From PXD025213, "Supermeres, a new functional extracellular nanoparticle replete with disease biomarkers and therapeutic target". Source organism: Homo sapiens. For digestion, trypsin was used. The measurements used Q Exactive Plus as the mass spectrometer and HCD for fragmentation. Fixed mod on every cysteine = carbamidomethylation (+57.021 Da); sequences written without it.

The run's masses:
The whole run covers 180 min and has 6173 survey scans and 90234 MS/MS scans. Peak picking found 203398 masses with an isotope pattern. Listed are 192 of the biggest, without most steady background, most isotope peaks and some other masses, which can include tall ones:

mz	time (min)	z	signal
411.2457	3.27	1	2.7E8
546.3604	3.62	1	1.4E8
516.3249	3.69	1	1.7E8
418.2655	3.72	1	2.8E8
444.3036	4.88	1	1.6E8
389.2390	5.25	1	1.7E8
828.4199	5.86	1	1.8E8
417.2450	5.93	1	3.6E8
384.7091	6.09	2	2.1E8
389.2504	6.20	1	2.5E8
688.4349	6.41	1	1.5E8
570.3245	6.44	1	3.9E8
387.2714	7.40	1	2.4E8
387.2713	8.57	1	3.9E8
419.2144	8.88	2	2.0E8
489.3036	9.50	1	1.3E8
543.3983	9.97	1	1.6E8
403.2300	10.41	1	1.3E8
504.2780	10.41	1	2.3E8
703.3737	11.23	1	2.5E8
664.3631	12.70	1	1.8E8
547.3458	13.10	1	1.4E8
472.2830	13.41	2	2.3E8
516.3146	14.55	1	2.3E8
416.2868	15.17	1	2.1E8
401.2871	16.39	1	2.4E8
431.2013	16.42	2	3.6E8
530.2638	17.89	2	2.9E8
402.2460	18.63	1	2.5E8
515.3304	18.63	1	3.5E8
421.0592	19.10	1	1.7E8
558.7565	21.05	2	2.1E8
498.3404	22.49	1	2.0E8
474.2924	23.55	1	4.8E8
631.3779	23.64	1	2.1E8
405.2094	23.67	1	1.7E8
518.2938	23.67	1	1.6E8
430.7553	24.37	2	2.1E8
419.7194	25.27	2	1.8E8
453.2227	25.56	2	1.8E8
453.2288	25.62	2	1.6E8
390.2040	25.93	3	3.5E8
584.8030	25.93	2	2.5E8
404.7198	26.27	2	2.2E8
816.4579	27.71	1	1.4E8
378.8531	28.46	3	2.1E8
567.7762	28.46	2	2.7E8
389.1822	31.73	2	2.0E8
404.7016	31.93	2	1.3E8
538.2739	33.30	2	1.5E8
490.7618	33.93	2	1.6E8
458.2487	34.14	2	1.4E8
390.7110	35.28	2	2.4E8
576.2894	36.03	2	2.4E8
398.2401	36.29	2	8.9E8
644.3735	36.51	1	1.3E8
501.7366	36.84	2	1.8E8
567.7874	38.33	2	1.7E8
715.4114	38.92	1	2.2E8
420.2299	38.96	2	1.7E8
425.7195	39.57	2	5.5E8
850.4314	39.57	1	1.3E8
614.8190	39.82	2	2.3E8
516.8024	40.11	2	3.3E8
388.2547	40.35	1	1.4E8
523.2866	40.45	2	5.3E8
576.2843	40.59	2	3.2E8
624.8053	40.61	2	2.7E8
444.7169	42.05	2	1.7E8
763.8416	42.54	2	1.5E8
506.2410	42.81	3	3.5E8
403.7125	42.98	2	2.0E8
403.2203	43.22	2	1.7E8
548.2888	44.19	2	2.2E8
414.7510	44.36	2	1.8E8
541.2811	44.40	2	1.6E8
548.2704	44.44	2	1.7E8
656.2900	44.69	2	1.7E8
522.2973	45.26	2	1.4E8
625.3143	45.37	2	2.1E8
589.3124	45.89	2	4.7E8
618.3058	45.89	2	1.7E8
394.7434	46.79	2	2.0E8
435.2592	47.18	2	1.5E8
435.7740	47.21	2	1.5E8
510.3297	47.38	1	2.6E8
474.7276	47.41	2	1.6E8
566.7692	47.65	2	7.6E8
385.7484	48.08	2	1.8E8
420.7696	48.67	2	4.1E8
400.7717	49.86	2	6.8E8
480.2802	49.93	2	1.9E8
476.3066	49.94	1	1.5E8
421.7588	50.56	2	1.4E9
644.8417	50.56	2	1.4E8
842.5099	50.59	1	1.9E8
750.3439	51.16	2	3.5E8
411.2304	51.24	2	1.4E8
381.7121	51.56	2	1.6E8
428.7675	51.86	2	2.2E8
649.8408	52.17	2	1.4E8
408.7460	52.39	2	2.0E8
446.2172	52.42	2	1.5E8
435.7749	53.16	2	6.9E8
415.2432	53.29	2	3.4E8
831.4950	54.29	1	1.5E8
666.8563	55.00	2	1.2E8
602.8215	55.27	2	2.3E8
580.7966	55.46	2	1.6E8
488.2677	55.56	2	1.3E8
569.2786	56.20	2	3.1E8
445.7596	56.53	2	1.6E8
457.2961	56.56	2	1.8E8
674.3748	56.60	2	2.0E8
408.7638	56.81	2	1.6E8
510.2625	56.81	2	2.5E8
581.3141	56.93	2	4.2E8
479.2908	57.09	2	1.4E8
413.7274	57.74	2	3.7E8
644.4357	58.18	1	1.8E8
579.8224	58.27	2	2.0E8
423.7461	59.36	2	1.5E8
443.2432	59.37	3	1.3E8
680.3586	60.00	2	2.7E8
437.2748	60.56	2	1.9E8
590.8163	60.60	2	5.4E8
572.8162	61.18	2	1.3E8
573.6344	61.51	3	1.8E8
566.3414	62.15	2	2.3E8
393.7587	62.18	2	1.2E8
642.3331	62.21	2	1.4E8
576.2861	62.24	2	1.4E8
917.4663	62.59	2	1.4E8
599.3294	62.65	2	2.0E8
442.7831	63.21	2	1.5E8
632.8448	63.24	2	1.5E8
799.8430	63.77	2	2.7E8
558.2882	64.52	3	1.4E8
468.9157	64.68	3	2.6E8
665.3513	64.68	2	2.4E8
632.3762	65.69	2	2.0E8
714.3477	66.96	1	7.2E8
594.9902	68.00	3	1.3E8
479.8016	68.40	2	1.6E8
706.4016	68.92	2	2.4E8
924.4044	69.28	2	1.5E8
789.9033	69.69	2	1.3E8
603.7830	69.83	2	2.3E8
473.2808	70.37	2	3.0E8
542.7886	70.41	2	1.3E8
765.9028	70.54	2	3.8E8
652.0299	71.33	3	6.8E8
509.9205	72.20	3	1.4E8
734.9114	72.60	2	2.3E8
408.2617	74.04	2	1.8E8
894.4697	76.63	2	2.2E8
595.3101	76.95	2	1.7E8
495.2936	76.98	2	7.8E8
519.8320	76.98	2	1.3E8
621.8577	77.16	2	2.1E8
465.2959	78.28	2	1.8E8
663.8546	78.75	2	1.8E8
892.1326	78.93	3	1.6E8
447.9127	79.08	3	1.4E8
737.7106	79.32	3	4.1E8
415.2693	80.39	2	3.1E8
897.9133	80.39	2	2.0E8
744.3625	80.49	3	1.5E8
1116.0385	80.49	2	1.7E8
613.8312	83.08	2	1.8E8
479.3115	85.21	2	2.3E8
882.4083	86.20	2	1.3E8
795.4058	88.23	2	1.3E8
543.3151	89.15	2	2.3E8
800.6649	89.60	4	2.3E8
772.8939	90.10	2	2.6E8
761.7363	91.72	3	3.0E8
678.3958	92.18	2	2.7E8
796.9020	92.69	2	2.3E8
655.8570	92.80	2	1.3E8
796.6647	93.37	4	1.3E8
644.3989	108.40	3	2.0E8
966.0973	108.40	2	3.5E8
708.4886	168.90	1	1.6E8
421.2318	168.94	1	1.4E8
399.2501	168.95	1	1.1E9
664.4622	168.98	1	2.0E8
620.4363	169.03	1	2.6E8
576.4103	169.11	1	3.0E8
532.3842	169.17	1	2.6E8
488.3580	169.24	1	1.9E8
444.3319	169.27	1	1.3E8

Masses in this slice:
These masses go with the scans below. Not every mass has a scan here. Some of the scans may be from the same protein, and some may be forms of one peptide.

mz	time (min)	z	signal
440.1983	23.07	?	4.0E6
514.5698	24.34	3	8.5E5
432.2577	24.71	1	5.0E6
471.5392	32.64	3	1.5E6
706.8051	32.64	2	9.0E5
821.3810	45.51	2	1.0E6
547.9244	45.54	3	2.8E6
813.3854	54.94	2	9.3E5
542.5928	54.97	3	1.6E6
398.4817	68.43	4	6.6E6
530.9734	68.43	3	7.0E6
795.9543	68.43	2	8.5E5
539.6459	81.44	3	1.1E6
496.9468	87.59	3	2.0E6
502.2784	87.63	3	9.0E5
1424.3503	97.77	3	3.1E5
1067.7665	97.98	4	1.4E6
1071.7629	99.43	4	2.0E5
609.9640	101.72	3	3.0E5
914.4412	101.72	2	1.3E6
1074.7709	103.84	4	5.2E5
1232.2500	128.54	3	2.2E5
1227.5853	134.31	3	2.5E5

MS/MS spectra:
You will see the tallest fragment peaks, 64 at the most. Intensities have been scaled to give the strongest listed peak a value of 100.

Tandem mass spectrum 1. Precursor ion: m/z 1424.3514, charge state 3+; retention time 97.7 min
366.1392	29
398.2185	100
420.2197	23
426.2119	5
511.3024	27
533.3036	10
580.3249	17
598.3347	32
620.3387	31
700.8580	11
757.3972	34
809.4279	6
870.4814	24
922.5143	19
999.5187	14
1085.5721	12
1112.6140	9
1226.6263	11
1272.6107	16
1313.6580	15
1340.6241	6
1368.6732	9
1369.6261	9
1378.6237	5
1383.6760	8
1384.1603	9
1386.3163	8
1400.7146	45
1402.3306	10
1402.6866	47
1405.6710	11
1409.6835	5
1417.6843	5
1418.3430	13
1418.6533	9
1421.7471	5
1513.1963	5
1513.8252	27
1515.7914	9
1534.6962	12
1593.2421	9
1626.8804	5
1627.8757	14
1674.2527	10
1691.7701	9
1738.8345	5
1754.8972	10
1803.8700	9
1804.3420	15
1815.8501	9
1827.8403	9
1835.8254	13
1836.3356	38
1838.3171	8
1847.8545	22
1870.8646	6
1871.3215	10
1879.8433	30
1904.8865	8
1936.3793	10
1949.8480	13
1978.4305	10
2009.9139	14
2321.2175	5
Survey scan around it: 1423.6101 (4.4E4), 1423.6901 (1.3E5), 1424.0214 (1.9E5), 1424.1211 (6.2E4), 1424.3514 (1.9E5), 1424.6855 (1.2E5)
Candidates, best first:
  IHFISPNIYCCGAGTAADTDM[+15.9949]TTQ[+0.9840]LISSNLELHSLSTGR with an M+2 precursor: fairly confident
Source protein: Proteasome subunit beta type-7 (PSMB7, Q99436)
Explained peaks: 420.2197 is y4, 533.3036 is y5, 620.3387 is y6, 757.3972 is y7, 870.4814 is y8, 999.5187 is y9, 1112.6140 is y10, 1226.6263 is y11, 1313.6580 is y12, 1400.7146 is y13, 700.8580 is y13++, 1626.8804 is y15, 1368.6732 is y26++, 1674.2527 is y31++, 1836.3356 is y34++, 1879.8433 is y35++, 1936.3793 is y36++, 2009.9139 is y37++, 398.2185 is b3, 511.3024 is b4, 598.3347 is b5, 809.4279 is b7, 922.5143 is b8, 1085.5721 is b9, 1691.7701 is b15, 1378.6237 is b25++, 1383.6760 is y13-NH3, 1804.3420 is y34-CH4SO++, 1827.8403 is y34-NH3++, 1847.8545 is y35-CH4SO++, 1870.8646 is y35-H2O++, 1871.3215 is y35-NH3++, 580.3249 is b5-H2O, 1815.8501 is b17-H2O, 1513.1963 is b28-H2O++, 1402.3306 is parent-CH4SO+++, 1417.6843 is parent-H2O+++, 1627.8757 is y15 M+1

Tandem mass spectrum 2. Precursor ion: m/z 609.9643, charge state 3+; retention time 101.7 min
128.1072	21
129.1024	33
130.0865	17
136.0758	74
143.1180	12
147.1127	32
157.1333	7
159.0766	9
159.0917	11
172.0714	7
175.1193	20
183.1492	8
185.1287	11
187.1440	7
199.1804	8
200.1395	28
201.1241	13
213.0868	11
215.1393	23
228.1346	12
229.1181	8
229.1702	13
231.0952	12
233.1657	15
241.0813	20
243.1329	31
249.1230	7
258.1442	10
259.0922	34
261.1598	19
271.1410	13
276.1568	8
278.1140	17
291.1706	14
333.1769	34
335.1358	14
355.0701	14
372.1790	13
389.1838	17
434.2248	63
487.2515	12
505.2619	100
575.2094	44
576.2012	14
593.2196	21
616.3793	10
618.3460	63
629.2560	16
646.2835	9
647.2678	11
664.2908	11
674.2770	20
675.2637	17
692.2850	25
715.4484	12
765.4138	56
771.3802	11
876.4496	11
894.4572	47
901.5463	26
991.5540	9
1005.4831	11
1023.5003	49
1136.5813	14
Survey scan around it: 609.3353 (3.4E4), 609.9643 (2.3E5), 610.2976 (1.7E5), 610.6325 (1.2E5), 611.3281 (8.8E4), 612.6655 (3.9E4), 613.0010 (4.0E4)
Candidates, best first:
  EEYNGVIEEFLATGEK: confident
Source protein: Aminopeptidase B (RNPEP, Q9H4A4)
Explained peaks: 147.1127 is y1, 276.1568 is y2, 333.1769 is y3, 434.2248 is y4, 505.2619 is y5, 618.3460 is y6, 765.4138 is y7, 894.4572 is y8, 1023.5003 is y9, 1136.5813 is y10, 259.0922 is b2, 593.2196 is b5, 692.2850 is b6, 129.1024 is y1-H2O, 130.0865 is y1-NH3, 258.1442 is y2-H2O, 487.2515 is y5-H2O, 876.4496 is y8-H2O, 1005.4831 is y9-H2O, 241.0813 is b2-H2O, 575.2094 is b5-H2O, 674.2770 is b6-H2O, 675.2637 is b6-NH3, 231.0952 is a2, 664.2908 is a6, 157.1333 is LA-CO internal, 159.0766 is TG internal, 172.0714 is NG internal, 185.1287 is LA internal, 215.1393 is IE-CO internal, 233.1657 is FL-CO internal, 243.1329 is IE internal, 261.1598 is FL internal, 271.1410 is NGV internal, 278.1140 is YN internal, 335.1358 is YNG internal, 372.1790 is IEE internal, 136.0758 is Y immonium

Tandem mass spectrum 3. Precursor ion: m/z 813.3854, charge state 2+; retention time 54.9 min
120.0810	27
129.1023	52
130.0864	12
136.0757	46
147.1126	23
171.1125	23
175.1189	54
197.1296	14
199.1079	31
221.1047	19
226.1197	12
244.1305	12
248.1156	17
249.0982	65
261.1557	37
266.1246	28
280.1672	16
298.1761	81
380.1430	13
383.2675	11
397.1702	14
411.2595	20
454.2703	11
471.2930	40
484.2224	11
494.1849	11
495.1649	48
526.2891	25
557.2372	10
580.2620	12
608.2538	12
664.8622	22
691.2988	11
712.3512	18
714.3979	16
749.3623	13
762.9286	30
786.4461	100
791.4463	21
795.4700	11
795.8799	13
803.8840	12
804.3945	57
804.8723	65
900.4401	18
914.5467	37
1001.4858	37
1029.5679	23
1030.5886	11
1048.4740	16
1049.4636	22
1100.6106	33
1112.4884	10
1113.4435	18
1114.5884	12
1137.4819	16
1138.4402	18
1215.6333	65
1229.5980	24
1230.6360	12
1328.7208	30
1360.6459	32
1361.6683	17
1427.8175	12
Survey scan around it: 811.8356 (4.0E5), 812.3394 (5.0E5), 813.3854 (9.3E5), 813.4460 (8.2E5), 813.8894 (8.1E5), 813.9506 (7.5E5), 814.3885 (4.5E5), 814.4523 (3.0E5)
Candidates, best first:
  QHMDITGEENPLNK: confident
Source protein: Aminopeptidase B (RNPEP, Q9H4A4)
Explained peaks: 147.1126 is y1, 261.1557 is y2, 471.2930 is y4, 900.4401 is y8, 1001.4858 is y9, 1114.5884 is y10, 1229.5980 is y11, 1360.6459 is y12, 749.3623 is y13++, 266.1246 is b2, 397.1702 is b3, 129.1023 is y1-H2O, 130.0864 is y1-NH3, 244.1305 is y2-NH3, 454.2703 is y4-NH3, 248.1156 is b2-H2O, 249.0982 is b2-NH3, 380.1430 is b3-NH3, 494.1849 is b4-H2O, 495.1649 is b4-NH3, 608.2538 is b5-NH3, 1138.4402 is b10-NH3, 804.8723 is parent-NH3++
Looks chimeric with: TPVIDADKPVSSQLR, charge 2, m/z 813.45; its peaks: 175.1189 is y1, 199.1079 is b2, 298.1761 is b3, 411.2595 is b4, 526.2891 is b5, 712.3512 is b7, 786.4461 is y7, 914.5467 is y8, 1029.5679 is y9, 1100.6106 is y10, 1215.6333 is y11, 1328.7208 is y12

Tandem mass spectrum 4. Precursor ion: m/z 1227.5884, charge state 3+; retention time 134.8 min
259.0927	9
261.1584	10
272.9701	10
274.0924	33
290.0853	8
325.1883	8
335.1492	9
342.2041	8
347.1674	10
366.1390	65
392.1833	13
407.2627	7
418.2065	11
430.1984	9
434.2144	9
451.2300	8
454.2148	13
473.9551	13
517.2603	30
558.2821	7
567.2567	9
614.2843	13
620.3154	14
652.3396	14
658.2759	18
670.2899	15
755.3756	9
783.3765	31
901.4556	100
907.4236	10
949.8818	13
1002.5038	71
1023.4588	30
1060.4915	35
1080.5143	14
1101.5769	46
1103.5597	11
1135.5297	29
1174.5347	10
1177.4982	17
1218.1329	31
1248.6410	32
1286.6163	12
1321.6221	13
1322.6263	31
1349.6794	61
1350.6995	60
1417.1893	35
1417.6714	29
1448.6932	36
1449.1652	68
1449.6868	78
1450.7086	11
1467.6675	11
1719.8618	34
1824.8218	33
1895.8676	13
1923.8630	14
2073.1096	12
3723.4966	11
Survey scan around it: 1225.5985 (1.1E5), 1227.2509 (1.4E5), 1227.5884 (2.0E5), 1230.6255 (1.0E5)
Candidates, best first:
  YDLLFMPPSFPFGGM[+15.9949]ENPCLTFVTPCLLAGDR with an M+2 precursor: leaning
  YDLLFMPPSFPFGGM[+15.9949]EN[+0.9840]PCLTFVTPCLLAGDR with an M+1 precursor: doubtful
The extra dalton could be deamidation or an isotope peak.
Source protein: Aminopeptidase B (RNPEP, Q9H4A4)
Explained peaks under the best match: 347.1674 is y3, 418.2065 is y4, 901.4556 is y8, 451.2300 is y8++, 1002.5038 is y9, 1101.5769 is y10, 1248.6410 is y11, 1349.6794 is y12, 1719.8618 is y15, 1448.6932 is y26++, 392.1833 is b3, 652.3396 is b5, 783.3765 is b6, 1895.8676 is b17-CH4SO, 342.2041 is DLL internal

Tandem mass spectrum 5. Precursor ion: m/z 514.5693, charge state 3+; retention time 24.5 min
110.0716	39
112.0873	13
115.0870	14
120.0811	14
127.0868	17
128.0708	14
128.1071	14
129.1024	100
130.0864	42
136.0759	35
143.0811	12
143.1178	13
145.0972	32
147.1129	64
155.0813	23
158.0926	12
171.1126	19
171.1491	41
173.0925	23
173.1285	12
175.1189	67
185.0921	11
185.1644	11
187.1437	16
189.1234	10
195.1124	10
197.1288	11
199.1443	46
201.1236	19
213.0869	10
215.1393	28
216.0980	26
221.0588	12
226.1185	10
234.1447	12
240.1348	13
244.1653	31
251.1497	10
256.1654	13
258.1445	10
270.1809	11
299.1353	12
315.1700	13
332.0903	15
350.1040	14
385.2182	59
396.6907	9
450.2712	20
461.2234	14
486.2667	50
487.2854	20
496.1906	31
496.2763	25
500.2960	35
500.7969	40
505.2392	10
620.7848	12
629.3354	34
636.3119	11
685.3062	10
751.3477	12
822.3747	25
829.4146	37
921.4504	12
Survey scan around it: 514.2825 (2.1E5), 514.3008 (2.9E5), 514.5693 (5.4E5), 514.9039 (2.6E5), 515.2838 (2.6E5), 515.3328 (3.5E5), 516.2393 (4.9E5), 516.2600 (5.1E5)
Candidates, best first:
  ATEGM[+31.9898]VVADKNCSK: fairly confident
Source protein: Proteasome subunit beta type-7 (PSMB7, Q99436)
Explained peaks: 147.1129 is y1, 234.1447 is y2, 636.3119 is y5, 751.3477 is y6, 822.3747 is y7, 921.4504 is y8, 461.2234 is y8++, 620.7848 is y11++, 685.3062 is y12++, 173.0925 is b2, 129.1024 is y1-H2O, 130.0864 is y1-NH3, 155.0813 is b2-H2O, 145.0972 is a2, 270.1809 is VVA internal, 332.0903 is EGM[+31.9898]-H2O internal, 350.1040 is EGM[+31.9898] internal

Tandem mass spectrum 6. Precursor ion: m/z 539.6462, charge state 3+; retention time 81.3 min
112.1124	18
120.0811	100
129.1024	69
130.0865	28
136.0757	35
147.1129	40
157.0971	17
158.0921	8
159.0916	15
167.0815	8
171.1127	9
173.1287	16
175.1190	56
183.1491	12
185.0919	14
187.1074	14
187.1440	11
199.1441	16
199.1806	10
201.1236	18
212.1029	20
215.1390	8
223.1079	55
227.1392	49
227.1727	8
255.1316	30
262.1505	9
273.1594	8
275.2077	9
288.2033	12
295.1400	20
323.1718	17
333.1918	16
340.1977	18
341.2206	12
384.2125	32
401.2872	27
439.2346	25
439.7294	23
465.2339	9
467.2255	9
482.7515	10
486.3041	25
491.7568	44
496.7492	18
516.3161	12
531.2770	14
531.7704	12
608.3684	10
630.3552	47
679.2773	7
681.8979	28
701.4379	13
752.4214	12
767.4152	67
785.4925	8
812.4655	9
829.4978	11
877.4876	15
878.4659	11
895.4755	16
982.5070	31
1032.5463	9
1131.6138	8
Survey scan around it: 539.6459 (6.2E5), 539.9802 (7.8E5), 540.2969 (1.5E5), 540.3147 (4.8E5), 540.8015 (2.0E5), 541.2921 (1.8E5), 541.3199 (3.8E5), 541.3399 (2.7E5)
Candidates, best first:
  [+26.0157]-LDFLRPYTVPNKK: tentative
Source protein: Proteasome subunit beta type-7 (PSMB7, Q99436), if the peptide is right
Explained peaks: 147.1129 is y1, 275.2077 is y2, 486.3041 is y4, 608.3684 is y10++, 681.8979 is y11++, 255.1316 is b2, 1032.5463 is b8, 1131.6138 is b9, 129.1024 is y1-H2O, 130.0865 is y1-NH3, 112.1124 is a1, 227.1392 is a2, 340.1977 is PNK internal, 120.0811 is F immonium, 136.0757 is Y immonium

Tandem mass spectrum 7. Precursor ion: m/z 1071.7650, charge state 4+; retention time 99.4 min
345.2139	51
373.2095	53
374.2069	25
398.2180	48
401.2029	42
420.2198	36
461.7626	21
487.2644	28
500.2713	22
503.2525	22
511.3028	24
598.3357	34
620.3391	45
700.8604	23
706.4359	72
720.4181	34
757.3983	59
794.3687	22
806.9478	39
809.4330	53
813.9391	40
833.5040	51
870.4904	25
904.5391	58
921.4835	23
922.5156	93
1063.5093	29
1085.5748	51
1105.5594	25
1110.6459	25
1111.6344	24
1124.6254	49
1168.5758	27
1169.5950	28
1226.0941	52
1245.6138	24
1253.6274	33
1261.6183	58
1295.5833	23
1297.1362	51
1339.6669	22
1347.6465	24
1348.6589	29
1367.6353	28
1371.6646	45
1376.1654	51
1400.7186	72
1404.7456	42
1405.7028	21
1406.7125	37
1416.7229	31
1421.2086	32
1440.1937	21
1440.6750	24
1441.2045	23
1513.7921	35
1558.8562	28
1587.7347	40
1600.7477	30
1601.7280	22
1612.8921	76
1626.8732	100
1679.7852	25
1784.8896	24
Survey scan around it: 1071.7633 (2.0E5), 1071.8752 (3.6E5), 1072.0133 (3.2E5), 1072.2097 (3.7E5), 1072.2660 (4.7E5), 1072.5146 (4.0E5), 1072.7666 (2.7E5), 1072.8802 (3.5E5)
Candidates, best first:
  IHFISPNIYCCGAGTAADTDM[+31.9898]TTQLISSNLELHSLSTGR: fairly confident
Source protein: Proteasome subunit beta type-7 (PSMB7, Q99436)
Explained peaks: 420.2198 is y4, 620.3391 is y6, 757.3983 is y7, 870.4904 is y8, 500.2713 is y9++, 1400.7186 is y13, 700.8604 is y13++, 1513.7921 is y14, 1626.8732 is y15, 813.9391 is y15++, 1168.5758 is y21++, 1226.0941 is y22++, 1261.6183 is y23++, 1297.1362 is y24++, 1347.6465 is y25++, 1376.1654 is y26++, 1440.1937 is y28++, 398.2180 is b3, 511.3028 is b4, 598.3357 is b5, 809.4330 is b7, 922.5156 is b8, 461.7626 is b8++, 1085.5748 is b9, 1245.6138 is b10, 1367.6353 is y26-NH3++

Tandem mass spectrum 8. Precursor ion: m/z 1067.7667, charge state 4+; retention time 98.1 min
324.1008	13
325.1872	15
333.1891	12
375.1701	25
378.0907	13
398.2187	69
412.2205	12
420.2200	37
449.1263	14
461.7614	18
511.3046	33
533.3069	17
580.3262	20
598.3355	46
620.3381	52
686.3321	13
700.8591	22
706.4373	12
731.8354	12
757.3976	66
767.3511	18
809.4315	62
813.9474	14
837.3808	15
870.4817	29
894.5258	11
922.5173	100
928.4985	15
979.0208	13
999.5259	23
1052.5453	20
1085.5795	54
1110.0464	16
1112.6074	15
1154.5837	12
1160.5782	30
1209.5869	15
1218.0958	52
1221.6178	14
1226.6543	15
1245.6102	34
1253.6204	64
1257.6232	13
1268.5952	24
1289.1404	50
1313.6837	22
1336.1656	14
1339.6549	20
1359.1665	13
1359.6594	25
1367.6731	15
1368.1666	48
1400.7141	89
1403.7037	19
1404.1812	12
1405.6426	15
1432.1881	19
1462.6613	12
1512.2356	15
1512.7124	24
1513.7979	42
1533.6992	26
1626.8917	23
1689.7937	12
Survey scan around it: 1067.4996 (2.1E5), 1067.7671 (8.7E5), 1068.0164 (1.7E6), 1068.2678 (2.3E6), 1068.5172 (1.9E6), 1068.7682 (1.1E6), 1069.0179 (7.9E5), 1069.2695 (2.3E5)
Compared with scan 7, the neutral mass is about 15.99 Da lighter. The peaks in common include scan 7's y6, y7, y8, y13, y13++, y14, y15 and y15++. Shifted by that mass, divided by the ion's charge: scan 7's y21++ to 1160.5782, y22++ to 1218.0958, y23++ to 1253.6204, y24++ to 1289.1404, y25++ to 1339.6549.
Candidates, best first:
  IHFISPNIYCCGAGTAADTDM[+15.9949]TTQLISSNLELHSLSTGR: confident
Source protein: Proteasome subunit beta type-7 (PSMB7, Q99436)
Explained peaks: 333.1891 is y3, 420.2200 is y4, 533.3069 is y5, 620.3381 is y6, 757.3976 is y7, 870.4817 is y8, 999.5259 is y9, 1112.6074 is y10, 1226.6543 is y11, 1313.6837 is y12, 1400.7141 is y13, 700.8591 is y13++, 1513.7979 is y14, 1626.8917 is y15, 813.9474 is y15++, 928.4985 is y17++, 979.0208 is y18++, 1052.5453 is y19++, 1110.0464 is y20++, 1160.5782 is y21++, 1218.0958 is y22++, 1253.6204 is y23++, 1289.1404 is y24++, 1339.6549 is y25++, 1368.1666 is y26++, 1432.1881 is y28++, 398.2187 is b3, 511.3046 is b4, 598.3355 is b5, 809.4315 is b7, 922.5173 is b8, 461.7614 is b8++, 1085.5795 is b9, 1245.6102 is b10, 1405.6426 is b11, 1462.6613 is b12, 731.8354 is b12++, 1533.6992 is b13, 767.3511 is b13++, 1209.5869 is y22-NH3++, 1221.6178 is y23-CH4SO++, 1336.1656 is y26-CH4SO++, 1359.1665 is y26-H2O++, 1359.6594 is y26-NH3++, 580.3262 is b5-H2O, 837.3808 is b15-H2O++, 894.5258 is a8, 324.1008 is YC internal, 325.1872 is PNI internal, 378.0907 is CCG internal, 412.2205 is ISPN internal, 449.1263 is CCGA internal

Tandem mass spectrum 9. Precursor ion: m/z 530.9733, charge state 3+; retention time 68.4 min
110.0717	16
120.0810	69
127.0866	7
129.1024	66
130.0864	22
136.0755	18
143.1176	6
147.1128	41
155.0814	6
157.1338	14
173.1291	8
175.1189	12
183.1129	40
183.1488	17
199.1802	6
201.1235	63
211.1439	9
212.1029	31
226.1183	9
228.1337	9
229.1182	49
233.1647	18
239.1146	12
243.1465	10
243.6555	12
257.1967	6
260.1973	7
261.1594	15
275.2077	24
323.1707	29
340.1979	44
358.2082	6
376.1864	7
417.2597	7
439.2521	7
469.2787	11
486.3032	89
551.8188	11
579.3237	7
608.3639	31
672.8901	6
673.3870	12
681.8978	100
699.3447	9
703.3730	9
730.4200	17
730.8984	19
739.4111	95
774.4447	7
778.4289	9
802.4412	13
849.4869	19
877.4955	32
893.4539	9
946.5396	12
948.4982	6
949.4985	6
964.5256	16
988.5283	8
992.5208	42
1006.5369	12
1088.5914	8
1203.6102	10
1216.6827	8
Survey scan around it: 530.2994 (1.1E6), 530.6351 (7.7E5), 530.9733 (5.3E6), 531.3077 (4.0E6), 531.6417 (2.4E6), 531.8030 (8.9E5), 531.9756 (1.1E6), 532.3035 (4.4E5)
Candidates, best first:
  LDFLRPYTVPNKK: confident
Source protein: Proteasome subunit beta type-7 (PSMB7, Q99436)
Explained peaks: 147.1128 is y1, 275.2077 is y2, 486.3032 is y4, 243.6555 is y4++, 849.4869 is y7, 946.5396 is y8, 551.8188 is y9++, 608.3639 is y10++, 681.8978 is y11++, 739.4111 is y12++, 229.1182 is b2, 376.1864 is b3, 1006.5369 is b8, 129.1024 is y1-H2O, 130.0864 is y1-NH3, 257.1967 is y2-H2O, 469.2787 is y4-NH3, 672.8901 is y11-H2O++, 673.3870 is y11-NH3++, 730.8984 is y12-NH3++, 988.5283 is b8-H2O, 201.1235 is a2, 212.1029 is PN internal, 233.1647 is FL-CO internal, 243.1465 is NK internal, 261.1594 is FL internal, 340.1979 is PNK internal, 417.2597 is FLR internal, 120.0810 is F immonium, 136.0755 is Y immonium

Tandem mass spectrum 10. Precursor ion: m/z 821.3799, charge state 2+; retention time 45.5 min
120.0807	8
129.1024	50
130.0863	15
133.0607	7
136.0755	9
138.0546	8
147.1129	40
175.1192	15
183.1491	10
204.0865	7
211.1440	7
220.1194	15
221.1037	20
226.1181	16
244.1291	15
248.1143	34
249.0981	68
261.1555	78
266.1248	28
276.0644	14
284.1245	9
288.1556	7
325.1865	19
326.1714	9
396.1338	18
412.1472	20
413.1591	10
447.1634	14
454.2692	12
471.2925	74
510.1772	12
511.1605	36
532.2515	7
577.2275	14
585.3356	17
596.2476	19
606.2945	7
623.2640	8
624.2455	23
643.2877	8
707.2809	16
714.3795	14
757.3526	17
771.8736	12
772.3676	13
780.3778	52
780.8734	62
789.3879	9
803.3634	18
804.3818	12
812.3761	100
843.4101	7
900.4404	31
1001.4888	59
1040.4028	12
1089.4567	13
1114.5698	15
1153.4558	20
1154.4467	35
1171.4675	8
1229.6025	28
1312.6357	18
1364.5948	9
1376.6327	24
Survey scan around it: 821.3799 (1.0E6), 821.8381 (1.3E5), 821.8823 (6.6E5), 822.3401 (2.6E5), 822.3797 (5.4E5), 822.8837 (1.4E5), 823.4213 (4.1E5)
Relative to scan 3, the neutral mass is about 15.99 Da heavier. The peaks in common include that scan's b2, y1, y2, y4, y8, y9, y10 and y11. Shifted by that mass, divided by the ion's charge: scan 3's b3 to 413.1591, y12 to 1376.6327, y13++ to 757.3526.
Candidates, best first:
  QHM[+15.9949]DITGEENPLNK: confident
Source protein: Aminopeptidase B (RNPEP, Q9H4A4)
Explained peaks: 147.1129 is y1, 261.1555 is y2, 471.2925 is y4, 585.3356 is y5, 714.3795 is y6, 900.4404 is y8, 1001.4888 is y9, 1114.5698 is y10, 1229.6025 is y11, 1376.6327 is y12, 757.3526 is y13++, 266.1248 is b2, 413.1591 is b3, 1171.4675 is b10, 129.1024 is y1-H2O, 130.0863 is y1-NH3, 244.1291 is y2-NH3, 454.2692 is y4-NH3, 606.2945 is y11-H2O++, 1312.6357 is y12-CH4SO, 248.1143 is b2-H2O, 249.0981 is b2-NH3, 396.1338 is b3-NH3, 510.1772 is b4-H2O, 511.1605 is b4-NH3, 623.2640 is b5-H2O, 624.2455 is b5-NH3, 1040.4028 is b9-NH3, 1153.4558 is b10-H2O, 1154.4467 is b10-NH3, 577.2275 is b10-H2O++, 812.3761 is parent-H2O++, 183.1491 is PL-CO internal, 211.1440 is PL internal, 325.1865 is NPL internal

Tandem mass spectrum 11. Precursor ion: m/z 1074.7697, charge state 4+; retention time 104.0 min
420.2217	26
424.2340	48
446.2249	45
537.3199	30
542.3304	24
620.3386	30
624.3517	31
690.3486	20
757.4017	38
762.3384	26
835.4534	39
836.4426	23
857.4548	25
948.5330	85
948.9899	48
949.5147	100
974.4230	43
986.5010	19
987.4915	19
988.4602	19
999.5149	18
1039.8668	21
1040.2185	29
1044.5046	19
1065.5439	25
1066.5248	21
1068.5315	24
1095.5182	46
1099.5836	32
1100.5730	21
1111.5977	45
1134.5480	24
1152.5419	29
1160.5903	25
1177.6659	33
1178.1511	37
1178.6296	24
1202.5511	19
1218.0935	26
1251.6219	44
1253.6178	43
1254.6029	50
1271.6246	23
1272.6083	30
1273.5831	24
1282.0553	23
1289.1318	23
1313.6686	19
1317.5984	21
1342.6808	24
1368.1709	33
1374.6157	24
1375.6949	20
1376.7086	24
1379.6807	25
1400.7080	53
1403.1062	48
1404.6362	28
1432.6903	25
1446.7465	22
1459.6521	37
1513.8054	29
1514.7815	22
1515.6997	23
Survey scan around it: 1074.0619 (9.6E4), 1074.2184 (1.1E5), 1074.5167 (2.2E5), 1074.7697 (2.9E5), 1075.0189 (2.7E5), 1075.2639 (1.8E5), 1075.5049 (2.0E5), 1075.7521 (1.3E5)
Candidates, best first:
  IHFISPNIYCCGAGT[+27.9949]AADTDM[+15.9949]TTQLISSNLELHSLSTGR: doubtful
  [+27.9949]-IHFISPNIYCCGAGTAADTDM[+15.9949]TTQLISSNLELHSLSTGR: doubtful
  IHFIS[+27.9949]PNIYCCGAGTAADTDM[+15.9949]TTQLISSNLELHSLSTGR: doubtful
Positional isomers that this scan does not fully resolve.
Source protein: Proteasome subunit beta type-7 (PSMB7, Q99436), if the peptide is right
Explained peaks under the best match: 420.2217 is y4, 620.3386 is y6, 757.4017 is y7, 999.5149 is y9, 1313.6686 is y12, 1400.7080 is y13, 1513.8054 is y14, 1160.5903 is y21++, 1218.0935 is y22++, 1253.6178 is y23++, 1289.1318 is y24++, 1374.6157 is b38+++, 1068.5315 is b9-NH3, 1515.6997 is b13-H2O

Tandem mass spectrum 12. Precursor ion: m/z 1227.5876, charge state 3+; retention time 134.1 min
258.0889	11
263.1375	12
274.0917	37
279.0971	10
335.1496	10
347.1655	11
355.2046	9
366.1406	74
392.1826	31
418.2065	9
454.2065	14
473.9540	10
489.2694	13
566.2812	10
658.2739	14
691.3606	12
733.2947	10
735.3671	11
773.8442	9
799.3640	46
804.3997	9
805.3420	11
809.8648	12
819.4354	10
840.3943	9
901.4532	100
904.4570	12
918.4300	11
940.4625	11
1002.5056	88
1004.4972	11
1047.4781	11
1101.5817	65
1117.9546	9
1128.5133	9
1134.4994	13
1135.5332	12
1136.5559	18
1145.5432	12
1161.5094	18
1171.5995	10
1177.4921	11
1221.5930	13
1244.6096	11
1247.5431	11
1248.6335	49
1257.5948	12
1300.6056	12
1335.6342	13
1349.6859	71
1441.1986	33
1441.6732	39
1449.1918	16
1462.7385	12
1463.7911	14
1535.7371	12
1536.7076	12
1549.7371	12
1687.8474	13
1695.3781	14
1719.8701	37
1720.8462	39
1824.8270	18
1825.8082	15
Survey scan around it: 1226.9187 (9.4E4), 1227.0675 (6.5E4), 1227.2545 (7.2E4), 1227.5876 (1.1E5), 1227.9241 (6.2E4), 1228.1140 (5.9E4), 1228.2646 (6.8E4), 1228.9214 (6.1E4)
Candidates, best first:
  YDLLFM[+15.9949]PPSFPFGGMENPCLTFVTPCLLAGDR with an M+2 precursor: leaning
  YDLLFM[+15.9949]PPSFPFGGMEN[+0.9840]PCLTFVTPCLLAGDR with an M+1 precursor: doubtful
The extra dalton could be deamidation or an isotope peak.
Source protein: Aminopeptidase B (RNPEP, Q9H4A4)
Explained peaks under the best match: 347.1655 is y3, 418.2065 is y4, 804.3997 is y7, 901.4532 is y8, 1002.5056 is y9, 1101.5817 is y10, 1248.6335 is y11, 1349.6859 is y12, 1719.8701 is y15, 1047.4781 is y18++, 279.0971 is b2, 392.1826 is b3, 799.3640 is b6, 735.3671 is b6-CH4SO, 258.0889 is PC internal, 489.2694 is DLLF internal

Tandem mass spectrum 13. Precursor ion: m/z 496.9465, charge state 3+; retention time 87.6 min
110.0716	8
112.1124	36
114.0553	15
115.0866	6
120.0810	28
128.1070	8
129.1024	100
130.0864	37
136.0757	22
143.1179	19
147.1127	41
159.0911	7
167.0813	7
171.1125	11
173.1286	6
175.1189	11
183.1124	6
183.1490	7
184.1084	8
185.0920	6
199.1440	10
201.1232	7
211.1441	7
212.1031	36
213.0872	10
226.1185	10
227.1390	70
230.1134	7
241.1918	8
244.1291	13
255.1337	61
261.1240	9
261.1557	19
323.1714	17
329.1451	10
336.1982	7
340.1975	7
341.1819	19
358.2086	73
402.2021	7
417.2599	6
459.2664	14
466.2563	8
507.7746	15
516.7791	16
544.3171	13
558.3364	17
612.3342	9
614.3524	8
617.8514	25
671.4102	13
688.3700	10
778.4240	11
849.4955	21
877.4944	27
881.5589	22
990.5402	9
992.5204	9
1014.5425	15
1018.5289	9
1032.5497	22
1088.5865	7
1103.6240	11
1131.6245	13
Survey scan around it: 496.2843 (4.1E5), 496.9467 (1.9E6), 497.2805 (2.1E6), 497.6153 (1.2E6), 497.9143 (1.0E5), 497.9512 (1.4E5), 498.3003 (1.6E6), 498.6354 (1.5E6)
Candidates, best first:
  [+26.0157]-LDFLRPYTVPNK: tentative
Source protein: Proteasome subunit beta type-7 (PSMB7, Q99436), if the peptide is right
Explained peaks: 147.1127 is y1, 261.1557 is y2, 358.2086 is y3, 544.3171 is y9++, 617.8514 is y10++, 255.1337 is b2, 402.2021 is b3, 336.1982 is b5++, 466.2563 is b7++, 1032.5497 is b8, 516.7791 is b8++, 1131.6245 is b9, 129.1024 is y1-H2O, 130.0864 is y1-NH3, 244.1291 is y2-NH3, 340.1975 is y3-H2O, 341.1819 is y3-NH3, 1014.5425 is b8-H2O, 507.7746 is b8-H2O++, 112.1124 is a1, 227.1390 is a2, 1103.6240 is a9, 173.1286 is TV-CO internal, 183.1124 is TV-H2O internal, 184.1084 is PN-CO internal, 201.1232 is TV internal, 212.1031 is PN internal, 261.1240 is PY internal, 417.2599 is FLR internal, 120.0810 is F immonium, 136.0757 is Y immonium

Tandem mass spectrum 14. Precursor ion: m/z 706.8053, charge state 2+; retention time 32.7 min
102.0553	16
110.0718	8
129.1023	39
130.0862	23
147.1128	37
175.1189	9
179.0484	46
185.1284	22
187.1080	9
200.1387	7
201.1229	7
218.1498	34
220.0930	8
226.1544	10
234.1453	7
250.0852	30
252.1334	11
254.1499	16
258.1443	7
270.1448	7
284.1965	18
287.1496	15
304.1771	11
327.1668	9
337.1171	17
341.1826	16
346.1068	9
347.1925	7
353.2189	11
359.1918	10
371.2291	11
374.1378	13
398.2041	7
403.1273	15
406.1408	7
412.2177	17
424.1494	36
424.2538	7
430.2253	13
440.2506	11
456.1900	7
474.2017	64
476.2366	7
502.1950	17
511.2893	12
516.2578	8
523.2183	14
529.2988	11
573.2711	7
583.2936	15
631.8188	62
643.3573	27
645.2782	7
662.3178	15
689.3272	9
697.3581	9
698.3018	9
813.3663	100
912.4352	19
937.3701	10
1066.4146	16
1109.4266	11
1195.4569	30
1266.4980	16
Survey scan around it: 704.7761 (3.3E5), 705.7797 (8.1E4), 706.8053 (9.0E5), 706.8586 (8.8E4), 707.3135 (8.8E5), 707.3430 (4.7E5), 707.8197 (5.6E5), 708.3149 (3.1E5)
Candidates, best first:
  FRPDM[+31.9898]EEEEAK: fairly confident
Source protein: Proteasome subunit beta type-7 (PSMB7, Q99436)
Explained peaks: 147.1128 is y1, 218.1498 is y2, 347.1925 is y3, 476.2366 is y4, 1109.4266 is y9, 304.1771 is b2, 516.2578 is b4, 937.3701 is b7, 1066.4146 is b8, 1195.4569 is b9, 1266.4980 is b10, 129.1023 is y1-H2O, 130.0862 is y1-NH3, 200.1387 is y2-H2O, 201.1229 is y2-NH3, 287.1496 is b2-NH3, 102.0553 is E immonium

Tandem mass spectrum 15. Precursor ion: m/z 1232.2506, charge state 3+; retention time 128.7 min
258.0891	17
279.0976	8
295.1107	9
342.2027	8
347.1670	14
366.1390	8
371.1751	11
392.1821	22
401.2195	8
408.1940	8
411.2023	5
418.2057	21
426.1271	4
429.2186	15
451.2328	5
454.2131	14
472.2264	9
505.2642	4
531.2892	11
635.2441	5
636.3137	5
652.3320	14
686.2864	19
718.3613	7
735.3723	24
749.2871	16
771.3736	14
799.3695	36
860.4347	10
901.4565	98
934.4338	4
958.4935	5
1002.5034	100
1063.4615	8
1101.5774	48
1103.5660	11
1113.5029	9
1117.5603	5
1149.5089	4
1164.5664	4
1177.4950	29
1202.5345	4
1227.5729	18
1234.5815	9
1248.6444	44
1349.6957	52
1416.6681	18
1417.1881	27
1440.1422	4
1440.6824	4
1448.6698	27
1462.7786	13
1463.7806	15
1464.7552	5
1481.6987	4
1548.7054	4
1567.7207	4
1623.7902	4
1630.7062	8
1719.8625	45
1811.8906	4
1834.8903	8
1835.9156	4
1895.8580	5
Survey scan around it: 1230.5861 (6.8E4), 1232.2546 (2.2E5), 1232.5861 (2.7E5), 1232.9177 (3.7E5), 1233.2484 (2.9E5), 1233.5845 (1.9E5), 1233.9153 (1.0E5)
Candidates, best first:
  YDLLFM[+15.9949]PPSFPFGGM[+15.9949]ENPCLTFVTPCLLAGDR: confident
Source protein: Aminopeptidase B (RNPEP, Q9H4A4)
Explained peaks: 347.1670 is y3, 418.2057 is y4, 531.2892 is y5, 901.4565 is y8, 451.2328 is y8++, 1002.5034 is y9, 1101.5774 is y10, 1248.6444 is y11, 1349.6957 is y12, 1462.7786 is y13, 1719.8625 is y15, 860.4347 is y15++, 1234.5815 is y22++, 1448.6698 is y26++, 279.0976 is b2, 392.1821 is b3, 505.2642 is b4, 652.3320 is b5, 799.3695 is b6, 1227.5729 is b10, 735.3723 is b6-CH4SO, 1567.7207 is b14-H2O, 771.3736 is a6, 258.0891 is PC internal, 295.1107 is FM[+15.9949] internal, 342.2027 is DLL internal, 371.1751 is PCL internal, 408.1940 is LFM[+15.9949] internal, 472.2264 is PCLT internal, 718.3613 is PCLTFV internal, 1463.7806 is y13 M+1

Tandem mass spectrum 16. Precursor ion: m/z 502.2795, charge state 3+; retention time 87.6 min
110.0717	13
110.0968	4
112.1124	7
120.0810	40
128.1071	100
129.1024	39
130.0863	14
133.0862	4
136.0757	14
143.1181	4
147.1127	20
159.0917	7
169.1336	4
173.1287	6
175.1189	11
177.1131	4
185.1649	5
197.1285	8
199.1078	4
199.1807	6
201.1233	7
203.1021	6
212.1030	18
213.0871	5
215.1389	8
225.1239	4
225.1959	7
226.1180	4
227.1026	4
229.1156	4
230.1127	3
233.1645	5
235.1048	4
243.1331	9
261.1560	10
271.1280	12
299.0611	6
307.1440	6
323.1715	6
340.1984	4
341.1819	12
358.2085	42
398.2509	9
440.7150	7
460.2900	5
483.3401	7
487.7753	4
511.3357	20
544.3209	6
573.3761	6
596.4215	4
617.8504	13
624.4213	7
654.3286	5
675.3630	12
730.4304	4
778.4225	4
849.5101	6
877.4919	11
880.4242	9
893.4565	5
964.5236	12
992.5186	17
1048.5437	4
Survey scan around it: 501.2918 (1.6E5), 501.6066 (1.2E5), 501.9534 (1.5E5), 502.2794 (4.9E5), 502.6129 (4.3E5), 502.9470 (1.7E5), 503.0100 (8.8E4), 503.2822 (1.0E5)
Candidates, best first:
  [+42.0106]-LDFLRPYTVPNK: fairly confident
Source protein: Proteasome subunit beta type-7 (PSMB7, Q99436)
Explained peaks: 147.1127 is y1, 261.1560 is y2, 358.2085 is y3, 487.7753 is y8++, 544.3209 is y9++, 617.8504 is y10++, 675.3630 is y11++, 271.1280 is b2, 1048.5437 is b8, 129.1024 is y1-H2O, 130.0863 is y1-NH3, 340.1984 is y3-H2O, 341.1819 is y3-NH3, 128.1071 is a1, 243.1331 is a2, 169.1336 is VP-CO internal, 173.1287 is TV-CO internal, 197.1285 is VP internal, 201.1233 is TV internal, 212.1030 is PN internal, 120.0810 is F immonium, 136.0757 is Y immonium

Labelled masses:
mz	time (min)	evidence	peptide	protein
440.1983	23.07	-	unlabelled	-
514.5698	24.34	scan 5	ATEGM[+31.9898]VVADKNCSK	PSMB7
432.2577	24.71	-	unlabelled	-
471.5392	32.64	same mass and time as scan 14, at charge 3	FRPDM[+31.9898]EEEEAK	PSMB7
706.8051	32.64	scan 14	FRPDM[+31.9898]EEEEAK	PSMB7
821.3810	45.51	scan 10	QHM[+15.9949]DITGEENPLNK	RNPEP
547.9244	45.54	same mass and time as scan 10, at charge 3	QHM[+15.9949]DITGEENPLNK	RNPEP
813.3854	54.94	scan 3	QHMDITGEENPLNK	RNPEP
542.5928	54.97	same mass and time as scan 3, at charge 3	QHMDITGEENPLNK	RNPEP
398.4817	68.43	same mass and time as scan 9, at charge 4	LDFLRPYTVPNKK	PSMB7
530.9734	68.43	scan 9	LDFLRPYTVPNKK	PSMB7
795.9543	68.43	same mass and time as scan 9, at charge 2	LDFLRPYTVPNKK	PSMB7
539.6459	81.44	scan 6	[+26.0157]-LDFLRPYTVPNKK (only a guess)	PSMB7, if the peptide is right
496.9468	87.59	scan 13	[+26.0157]-LDFLRPYTVPNK (uncertain)	PSMB7, if the peptide is right
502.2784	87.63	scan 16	[+42.0106]-LDFLRPYTVPNK	PSMB7
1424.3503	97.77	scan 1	IHFISPNIYCCGAGTAADTDM[+15.9949]TTQ[+0.9840]LISSNLELHSLSTGR with an M+2 precursor	PSMB7
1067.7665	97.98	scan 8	IHFISPNIYCCGAGTAADTDM[+15.9949]TTQLISSNLELHSLSTGR	PSMB7
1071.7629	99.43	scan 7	IHFISPNIYCCGAGTAADTDM[+31.9898]TTQLISSNLELHSLSTGR	PSMB7
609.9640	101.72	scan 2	EEYNGVIEEFLATGEK	RNPEP
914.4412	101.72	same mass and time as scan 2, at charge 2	EEYNGVIEEFLATGEK	RNPEP
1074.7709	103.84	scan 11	IHFISPNIYCCGAGT[+27.9949]AADTDM[+15.9949]TTQLISSNLELHSLSTGR (only a guess)	PSMB7, if the peptide is right
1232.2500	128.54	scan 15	YDLLFM[+15.9949]PPSFPFGGM[+15.9949]ENPCLTFVTPCLLAGDR	RNPEP
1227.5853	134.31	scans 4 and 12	YDLLFMPPSFPFGGM[+15.9949]ENPCLTFVTPCLLAGDR with an M+2 precursor (uncertain)	RNPEP

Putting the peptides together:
- Scans 1, 5, 7, 8, 9, 14 and 16: 5 peptides of Proteasome subunit beta type-7 (PSMB7, Q99436). These scans cover residues 63-115, 185-195 and 226-238 of its 277 residues. Scans 6, 11 and 13 may belong here too.
- Scans 2, 3, 4, 10, 12 and 15: 3 peptides of Aminopeptidase B (RNPEP, Q9H4A4). These scans cover residues 261-276, 286-317 and 381-394 of its 650 residues.